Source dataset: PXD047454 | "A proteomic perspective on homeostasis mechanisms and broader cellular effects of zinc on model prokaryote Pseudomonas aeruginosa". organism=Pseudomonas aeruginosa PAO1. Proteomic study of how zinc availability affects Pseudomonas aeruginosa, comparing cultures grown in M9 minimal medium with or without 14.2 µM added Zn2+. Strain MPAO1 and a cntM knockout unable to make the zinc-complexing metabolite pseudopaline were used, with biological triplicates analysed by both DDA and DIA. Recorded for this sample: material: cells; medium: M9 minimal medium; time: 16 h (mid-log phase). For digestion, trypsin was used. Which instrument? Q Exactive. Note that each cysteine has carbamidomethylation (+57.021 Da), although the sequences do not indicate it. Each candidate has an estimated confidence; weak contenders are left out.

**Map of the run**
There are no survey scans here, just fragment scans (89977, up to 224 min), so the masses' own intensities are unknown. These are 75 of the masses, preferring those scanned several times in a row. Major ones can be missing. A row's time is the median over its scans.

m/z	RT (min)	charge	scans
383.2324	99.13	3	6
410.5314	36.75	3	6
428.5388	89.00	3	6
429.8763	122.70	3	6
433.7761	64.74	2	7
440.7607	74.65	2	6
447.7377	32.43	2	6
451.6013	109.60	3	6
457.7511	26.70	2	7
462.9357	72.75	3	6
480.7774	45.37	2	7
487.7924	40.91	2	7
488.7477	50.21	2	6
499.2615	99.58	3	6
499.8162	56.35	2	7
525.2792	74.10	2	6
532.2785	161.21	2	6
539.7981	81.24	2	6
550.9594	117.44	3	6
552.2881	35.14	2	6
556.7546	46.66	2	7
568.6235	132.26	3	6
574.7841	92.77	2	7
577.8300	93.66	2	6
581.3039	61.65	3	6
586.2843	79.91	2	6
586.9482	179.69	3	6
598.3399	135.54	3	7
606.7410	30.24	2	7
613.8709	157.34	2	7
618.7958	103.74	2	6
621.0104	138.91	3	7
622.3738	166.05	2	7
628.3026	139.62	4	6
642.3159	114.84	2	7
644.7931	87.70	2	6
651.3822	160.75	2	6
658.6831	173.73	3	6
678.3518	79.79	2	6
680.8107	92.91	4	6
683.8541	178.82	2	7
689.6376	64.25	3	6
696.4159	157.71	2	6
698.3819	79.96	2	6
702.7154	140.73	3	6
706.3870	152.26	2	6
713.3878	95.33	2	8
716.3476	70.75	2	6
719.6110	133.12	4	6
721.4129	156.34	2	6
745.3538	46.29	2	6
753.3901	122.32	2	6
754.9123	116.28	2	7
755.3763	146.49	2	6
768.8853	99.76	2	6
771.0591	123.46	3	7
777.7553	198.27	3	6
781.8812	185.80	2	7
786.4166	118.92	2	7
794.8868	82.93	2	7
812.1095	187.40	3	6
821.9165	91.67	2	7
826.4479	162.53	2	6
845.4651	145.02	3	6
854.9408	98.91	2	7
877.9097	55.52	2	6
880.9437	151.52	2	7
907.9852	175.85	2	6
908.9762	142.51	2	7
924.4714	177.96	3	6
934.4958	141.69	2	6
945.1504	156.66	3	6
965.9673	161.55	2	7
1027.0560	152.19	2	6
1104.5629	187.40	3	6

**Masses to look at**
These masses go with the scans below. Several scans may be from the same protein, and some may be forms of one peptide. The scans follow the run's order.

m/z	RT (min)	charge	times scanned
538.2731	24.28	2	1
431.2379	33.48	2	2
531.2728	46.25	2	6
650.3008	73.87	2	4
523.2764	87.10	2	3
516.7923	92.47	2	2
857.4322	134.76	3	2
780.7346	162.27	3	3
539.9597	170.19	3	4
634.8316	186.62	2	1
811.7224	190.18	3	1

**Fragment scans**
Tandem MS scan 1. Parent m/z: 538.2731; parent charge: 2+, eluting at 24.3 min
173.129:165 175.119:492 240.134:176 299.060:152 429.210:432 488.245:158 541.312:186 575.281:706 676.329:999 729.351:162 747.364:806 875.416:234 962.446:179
Peptide call: LSQATSSERP, high, 99%
Source protein: cyclic-guanylate-specific phosphodiesterase (bifA, Q9HW35)
Marked peaks: 676.33 = y6, 747.36 = y7, 575.28 = y5, 429.21 = y8-H2O++, 875.42 = y8, 962.45 = y9, 173.13 = a2, 729.35 = y7-H2O, 488.25 = y4

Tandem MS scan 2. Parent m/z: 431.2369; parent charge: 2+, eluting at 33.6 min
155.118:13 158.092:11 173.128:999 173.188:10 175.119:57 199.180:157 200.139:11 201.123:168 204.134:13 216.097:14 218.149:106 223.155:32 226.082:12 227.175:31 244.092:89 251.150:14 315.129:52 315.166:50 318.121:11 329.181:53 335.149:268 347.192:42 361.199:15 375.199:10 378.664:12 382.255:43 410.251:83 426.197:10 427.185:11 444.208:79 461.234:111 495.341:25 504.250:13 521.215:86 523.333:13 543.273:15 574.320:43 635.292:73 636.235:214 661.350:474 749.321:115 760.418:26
Peptide call: TVSLNEAK, high, 99%
Source protein: Periplasmic tail-specific protease (prc, Q9HYY3)
Marked peaks: 173.13 = a2, 661.35 = y6, 201.12 = b2, 461.23 = y4, 218.15 = y2, 244.09 = int. NE, 444.21 = y4-NH3, 329.18 = y3-H2O, 315.13 = int. NEA, 315.17 = int. SLN, 574.32 = y5, 347.19 = y3, 760.42 = y7, 216.10 = int. NE-CO, 226.08 = int. NE-H2O, 200.14 = y2-H2O

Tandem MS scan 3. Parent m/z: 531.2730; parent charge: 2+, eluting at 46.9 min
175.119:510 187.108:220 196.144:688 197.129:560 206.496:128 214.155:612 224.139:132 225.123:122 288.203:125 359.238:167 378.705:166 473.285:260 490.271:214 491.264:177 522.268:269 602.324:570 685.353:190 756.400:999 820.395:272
Peptide call: QLAM(ox)ENALR, high, 99%
Source protein: Periplasmic tail-specific protease (prc, Q9HYY3)
Marked peaks: 756.40 = y7-CH4SO, 214.16 = a2, 602.32 = y5, 175.12 = y1, 820.40 = y7, 522.27 = parent-H2O++, 473.29 = y4, 359.24 = y3, 224.14 = b2-H2O, 288.20 = y2, 225.12 = b2-NH3

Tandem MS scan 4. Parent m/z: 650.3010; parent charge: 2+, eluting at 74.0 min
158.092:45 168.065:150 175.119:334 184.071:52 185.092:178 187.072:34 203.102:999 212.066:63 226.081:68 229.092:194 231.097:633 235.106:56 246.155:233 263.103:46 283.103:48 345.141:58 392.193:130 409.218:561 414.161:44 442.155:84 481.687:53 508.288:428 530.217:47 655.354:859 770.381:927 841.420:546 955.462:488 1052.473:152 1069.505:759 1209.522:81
Peptide call: TENNADFVYAR, high, 99%
Source protein: Periplasmic tail-specific protease (prc, Q9HYY3)
Marked peaks: 203.10 = a2, 770.38 = y6, 655.35 = y5, 1069.51 = y9, 231.10 = b2, 409.22 = y3, 841.42 = y7, 955.46 = y8, 508.29 = y4, 175.12 = y1, 246.16 = y2, 229.09 = int. NN, 1052.47 = y9-NH3, 392.19 = y3-NH3, 442.16 = b4-NH3, 345.14 = b3, 235.11 = int. YA, 530.22 = b5, 263.10 = int. DF, 158.09 = y1-NH3, 187.07 = int. AD

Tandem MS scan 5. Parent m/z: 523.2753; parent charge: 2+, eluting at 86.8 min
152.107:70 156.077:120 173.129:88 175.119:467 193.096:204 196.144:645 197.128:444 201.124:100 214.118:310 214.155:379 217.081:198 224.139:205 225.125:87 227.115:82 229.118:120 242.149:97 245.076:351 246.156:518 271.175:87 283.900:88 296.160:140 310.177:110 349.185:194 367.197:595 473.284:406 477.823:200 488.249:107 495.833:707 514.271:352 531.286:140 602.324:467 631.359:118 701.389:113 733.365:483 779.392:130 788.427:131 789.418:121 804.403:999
Compared with scan 3, this peptide measures about 16.00 Da lighter. The peaks in common include that scan's y1, y4 and y5. Shifted by that mass: that scan's y7 to 804.40.
Peptide call: QLAMENALR, high, 99%
Source protein: Periplasmic tail-specific protease (prc, Q9HYY3)
Marked peaks: 804.40 = y7, 733.37 = y6, 602.32 = y5, 175.12 = y1, 473.28 = y4, 214.16 = a2, 514.27 = parent-H2O++, 224.14 = b2-H2O, 296.16 = b3-NH3, 242.15 = b2, 271.18 = y2-NH3, 225.13 = b2-NH3

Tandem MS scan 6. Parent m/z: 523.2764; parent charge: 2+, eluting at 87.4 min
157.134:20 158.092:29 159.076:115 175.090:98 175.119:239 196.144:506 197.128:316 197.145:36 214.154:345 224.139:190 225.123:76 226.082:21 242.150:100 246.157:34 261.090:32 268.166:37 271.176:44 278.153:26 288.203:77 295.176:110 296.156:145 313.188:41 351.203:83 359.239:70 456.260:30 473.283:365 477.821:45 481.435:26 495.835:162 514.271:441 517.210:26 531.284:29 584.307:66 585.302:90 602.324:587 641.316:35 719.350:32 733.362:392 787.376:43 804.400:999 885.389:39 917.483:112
Same precursor as scan 5. Recurring here: that scan's b2, y1, y4, y5, y6 and y7.
Peptide call: QLAMENALR, high, 99%
Source protein: Periplasmic tail-specific protease (prc, Q9HYY3)
Marked peaks: 804.40 = y7, 602.32 = y5, 514.27 = parent-H2O++, 733.36 = y6, 473.28 = y4, 214.15 = a2, 175.12 = y1, 224.14 = b2-H2O, 296.16 = b3-NH3, 917.48 = y8, 295.18 = b3-H2O, 242.15 = b2, 585.30 = y5-NH3, 288.20 = y2, 225.12 = b2-NH3, 359.24 = y3, 584.31 = y5-H2O, 271.18 = y2-NH3, 787.38 = y7-NH3, 313.19 = b3, 261.09 = int. ME, 456.26 = y4-NH3, 158.09 = y1-NH3

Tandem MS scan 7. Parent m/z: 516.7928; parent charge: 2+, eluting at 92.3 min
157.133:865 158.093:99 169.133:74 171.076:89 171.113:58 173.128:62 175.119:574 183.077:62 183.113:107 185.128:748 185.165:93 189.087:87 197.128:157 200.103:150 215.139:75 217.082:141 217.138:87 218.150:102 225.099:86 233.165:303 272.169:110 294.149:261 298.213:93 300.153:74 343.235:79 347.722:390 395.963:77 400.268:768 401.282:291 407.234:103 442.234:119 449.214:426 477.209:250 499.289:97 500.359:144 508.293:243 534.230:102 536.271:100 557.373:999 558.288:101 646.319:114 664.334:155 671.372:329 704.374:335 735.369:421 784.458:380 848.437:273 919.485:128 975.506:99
Peptide call: LALAQELM(ox)K, high, 99%
Source protein: Periplasmic tail-specific protease (prc, Q9HYY3)
Marked peaks: 157.13 = a2, 185.13 = b2, 735.37 = y6, 784.46 = y7-CH4SO, 671.37 = y6-CH4SO, 294.15 = y2, 664.33 = y5, 919.49 = y8, 646.32 = y5-H2O, 407.23 = y3, 536.27 = y4, 298.21 = b3, 343.24 = y3-CH4SO

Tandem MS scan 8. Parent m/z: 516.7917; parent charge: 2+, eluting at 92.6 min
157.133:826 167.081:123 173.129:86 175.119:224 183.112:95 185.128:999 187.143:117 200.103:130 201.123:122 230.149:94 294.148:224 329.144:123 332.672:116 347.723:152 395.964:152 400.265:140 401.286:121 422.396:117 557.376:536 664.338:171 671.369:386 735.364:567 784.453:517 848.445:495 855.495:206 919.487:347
The same precursor as scan 7 and at about the same time. Recurring here: that scan's b2, y2, y5, y6 and y8.
Peptide call: LALAQELM(ox)K, high, 99%
Source protein: Periplasmic tail-specific protease (prc, Q9HYY3)
Marked peaks: 185.13 = b2, 157.13 = a2, 735.36 = y6, 784.45 = y7-CH4SO, 848.45 = y7, 671.37 = y6-CH4SO, 919.49 = y8, 294.15 = y2, 855.50 = y8-CH4SO, 664.34 = y5, 200.10 = int. AQ, 329.14 = int. AQE, 332.67 = y5++, 230.15 = y2-CH4SO

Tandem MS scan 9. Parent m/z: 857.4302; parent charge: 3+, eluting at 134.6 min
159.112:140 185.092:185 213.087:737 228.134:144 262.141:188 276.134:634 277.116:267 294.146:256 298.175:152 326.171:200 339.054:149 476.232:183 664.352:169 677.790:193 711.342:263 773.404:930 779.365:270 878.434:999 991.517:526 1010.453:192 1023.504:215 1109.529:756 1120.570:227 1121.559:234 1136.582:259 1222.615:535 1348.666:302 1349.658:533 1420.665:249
Peptide call: VSGQSTQHQGVIPDISYPSIVDDK, fairly high, 90%
Source protein: Periplasmic tail-specific protease (prc, Q9HYY3)
Marked peaks: 773.40 = y7, 1109.53 = b11, 1222.62 = b12, 1348.67 = y12, 1136.58 = y10, 1023.50 = y9, 326.17 = int. IPD, 1010.45 = b10, 262.14 = y2, 476.23 = y4, 298.18 = int. PSI, 159.11 = a2

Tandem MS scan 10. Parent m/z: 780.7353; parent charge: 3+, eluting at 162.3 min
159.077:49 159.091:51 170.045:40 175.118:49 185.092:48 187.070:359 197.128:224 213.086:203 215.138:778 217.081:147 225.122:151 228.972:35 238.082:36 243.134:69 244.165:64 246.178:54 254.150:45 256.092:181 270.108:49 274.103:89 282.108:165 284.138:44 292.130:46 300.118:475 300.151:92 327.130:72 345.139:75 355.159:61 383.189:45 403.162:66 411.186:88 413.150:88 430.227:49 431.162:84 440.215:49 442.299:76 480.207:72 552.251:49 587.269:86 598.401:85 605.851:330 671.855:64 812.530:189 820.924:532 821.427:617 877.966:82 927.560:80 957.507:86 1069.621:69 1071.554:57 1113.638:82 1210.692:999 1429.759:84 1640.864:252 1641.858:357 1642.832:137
Peptide call: EIGESALPDSMPWDTIRPVVK, high, 99%
Source protein: Periplasmic tail-specific protease (prc, Q9HYY3)
Marked peaks: 1210.69 = y10, 215.14 = a2, 821.43 = y14++ M+1, 820.92 = y14++, 300.12 = int. PDS, 187.07 = int. GE, 1641.86 = y14 M+1, 605.85 = y10++, 1640.86 = y14, 197.13 = int. PV, 213.09 = int. PD, 812.53 = y7, 256.09 = int. GES-H2O, 282.11 = int. PDS-H2O, 225.12 = b2-H2O, 217.08 = int. ES, 300.15 = b3, 274.10 = int. GES, 411.19 = b4-H2O, 587.27 = b6, 598.40 = y5, 1113.64 = y9, 927.56 = y8, 442.30 = y4, 345.14 = int. GESA, 243.13 = b2, 403.16 = int. WDT, 246.18 = y2, 159.09 = imm W, 159.08 = int. SA, 185.09 = int. PD-CO, 284.14 = int. PW

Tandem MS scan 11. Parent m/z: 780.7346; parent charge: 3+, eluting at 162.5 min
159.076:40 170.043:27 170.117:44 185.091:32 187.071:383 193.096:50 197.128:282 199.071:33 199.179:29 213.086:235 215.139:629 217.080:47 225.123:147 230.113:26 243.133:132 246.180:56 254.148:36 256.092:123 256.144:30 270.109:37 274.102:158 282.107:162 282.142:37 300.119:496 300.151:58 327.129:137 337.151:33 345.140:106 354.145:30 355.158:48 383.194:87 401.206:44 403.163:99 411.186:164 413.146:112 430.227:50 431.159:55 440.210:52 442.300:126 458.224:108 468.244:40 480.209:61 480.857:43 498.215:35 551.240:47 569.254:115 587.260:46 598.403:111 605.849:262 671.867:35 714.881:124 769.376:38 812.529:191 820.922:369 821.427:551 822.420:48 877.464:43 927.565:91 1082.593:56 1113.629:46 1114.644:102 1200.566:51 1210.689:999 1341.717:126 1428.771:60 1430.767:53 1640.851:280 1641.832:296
The same precursor as scan 10 and at about the same time. Shared peaks include scan 10's y5, y7, y8, y9, y10, y10++, y14 and y14++.
Peptide call: EIGESALPDSMPWDTIRPVVK, high, 99%
Source protein: Periplasmic tail-specific protease (prc, Q9HYY3)
Marked peaks: 1210.69 = y10, 215.14 = a2, 821.43 = y14++ M+1, 300.12 = int. PDS, 187.07 = int. GE, 820.92 = y14++, 197.13 = int. PV, 1640.85 = y14, 605.85 = y10++, 213.09 = int. PD, 812.53 = y7, 411.19 = b4-H2O, 282.11 = int. PDS-H2O, 274.10 = int. GES, 225.12 = b2-H2O, 243.13 = b2, 442.30 = y4, 1341.72 = y11, 714.88 = y12++, 256.09 = int. GES-H2O, 569.25 = b6-H2O, 598.40 = y5, 345.14 = int. GESA, 927.57 = y8, 1428.77 = y12, 300.15 = b3, 246.18 = y2, 431.16 = int. PDSM, 217.08 = int. ES, 587.26 = b6, 1113.63 = y9, 877.46 = y15++, 159.08 = int. SA, 282.14 = b3-H2O, 498.22 = b5-H2O, 199.07 = int. ES-H2O, 185.09 = int. PD-CO

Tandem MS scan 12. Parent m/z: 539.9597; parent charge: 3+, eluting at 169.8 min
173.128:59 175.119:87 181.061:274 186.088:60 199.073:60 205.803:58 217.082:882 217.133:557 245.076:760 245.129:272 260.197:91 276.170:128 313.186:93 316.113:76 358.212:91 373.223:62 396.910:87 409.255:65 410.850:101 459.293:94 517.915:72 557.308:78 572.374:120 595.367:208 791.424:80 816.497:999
Peptide call: DEANPFKPFLAQLK, fairly high, 90%
Source protein: Periplasmic tail-specific protease (prc, Q9HYY3)
Marked peaks: 816.50 = y7, 217.08 = a2, 245.08 = b2, 217.13 = int. PF-CO, 245.13 = int. PF, 276.17 = int. FK, 572.37 = y5, 459.29 = y4, 313.19 = int. LAQ, 358.21 = int. PFL, 260.20 = y2, 557.31 = int. PFLAQ, 316.11 = b3, 373.22 = int. PFK, 186.09 = int. AN

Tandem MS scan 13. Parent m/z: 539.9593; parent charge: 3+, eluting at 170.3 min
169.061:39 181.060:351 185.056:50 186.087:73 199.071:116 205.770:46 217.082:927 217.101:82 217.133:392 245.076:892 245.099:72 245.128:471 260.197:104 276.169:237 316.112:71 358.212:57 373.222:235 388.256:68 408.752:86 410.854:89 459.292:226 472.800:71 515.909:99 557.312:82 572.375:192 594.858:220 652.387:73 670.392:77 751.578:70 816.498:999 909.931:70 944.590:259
Same precursor as scan 12. Recurring here: that scan's b2, b3, y2, y4, y5 and y7.
Peptide call: DEANPFKPFLAQLK, high, 99%
Source protein: Periplasmic tail-specific protease (prc, Q9HYY3)
Marked peaks: 816.50 = y7, 217.08 = a2, 245.08 = b2, 245.13 = int. PF, 217.13 = int. PF-CO, 944.59 = y8, 276.17 = int. FK, 373.22 = int. PFK, 459.29 = y4, 594.86 = y10++, 572.38 = y5, 260.20 = y2, 408.75 = y7++, 670.39 = int. PFLAQL, 186.09 = int. AN, 472.80 = y8++, 316.11 = b3, 388.26 = y3, 358.21 = int. PFL

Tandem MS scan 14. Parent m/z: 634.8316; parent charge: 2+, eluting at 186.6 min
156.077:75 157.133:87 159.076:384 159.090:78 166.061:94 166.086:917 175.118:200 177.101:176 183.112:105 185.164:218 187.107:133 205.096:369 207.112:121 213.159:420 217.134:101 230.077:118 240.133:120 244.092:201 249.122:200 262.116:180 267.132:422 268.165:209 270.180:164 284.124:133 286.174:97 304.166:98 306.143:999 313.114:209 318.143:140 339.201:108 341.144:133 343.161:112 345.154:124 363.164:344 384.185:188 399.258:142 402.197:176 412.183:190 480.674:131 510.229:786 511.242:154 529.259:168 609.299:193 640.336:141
Peptide call: unassigned

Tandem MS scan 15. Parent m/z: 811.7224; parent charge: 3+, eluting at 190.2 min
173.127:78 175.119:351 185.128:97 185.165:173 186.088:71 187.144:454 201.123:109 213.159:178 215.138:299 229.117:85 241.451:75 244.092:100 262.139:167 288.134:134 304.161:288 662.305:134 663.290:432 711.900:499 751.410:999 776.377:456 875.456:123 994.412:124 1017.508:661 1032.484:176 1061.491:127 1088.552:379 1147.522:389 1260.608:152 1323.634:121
Peptide call: ASFNWEDPLLLDQQLTEEER, fairly high, 90%
Source protein: glutaryl-CoA dehydrogenase (ETF) (gcdH, Q9I671)
Marked peaks: 776.38 = y6, 663.29 = y5, 1147.52 = y9, 175.12 = y1, 304.16 = y2, 1260.61 = y10, 288.13 = b3-H2O

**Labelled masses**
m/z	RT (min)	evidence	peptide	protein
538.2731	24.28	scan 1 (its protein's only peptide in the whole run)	LSQATSSERP	bifA (rests on one peptide)
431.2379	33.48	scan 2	TVSLNEAK	prc
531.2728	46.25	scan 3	QLAM(ox)ENALR	prc
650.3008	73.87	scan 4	TENNADFVYAR	prc
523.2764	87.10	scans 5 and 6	QLAMENALR	prc
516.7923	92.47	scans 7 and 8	LALAQELM(ox)K	prc
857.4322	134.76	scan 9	VSGQSTQHQGVIPDISYPSIVDDK	prc
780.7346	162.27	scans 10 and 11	EIGESALPDSMPWDTIRPVVK	prc
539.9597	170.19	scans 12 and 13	DEANPFKPFLAQLK	prc
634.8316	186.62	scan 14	unlabelled	-
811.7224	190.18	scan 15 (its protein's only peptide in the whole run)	ASFNWEDPLLLDQQLTEEER	gcdH (rests on one peptide)

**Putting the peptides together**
- Scans 2, 3, 4, 5, 6, 7, 8, 9, 10, 11, 12 and 13: 7 peptides of Periplasmic tail-specific protease (prc, Q9HYY3). These scans cover residues 528-586, 593-603, 606-614, 617-624 and 636-644 of its 698 residues.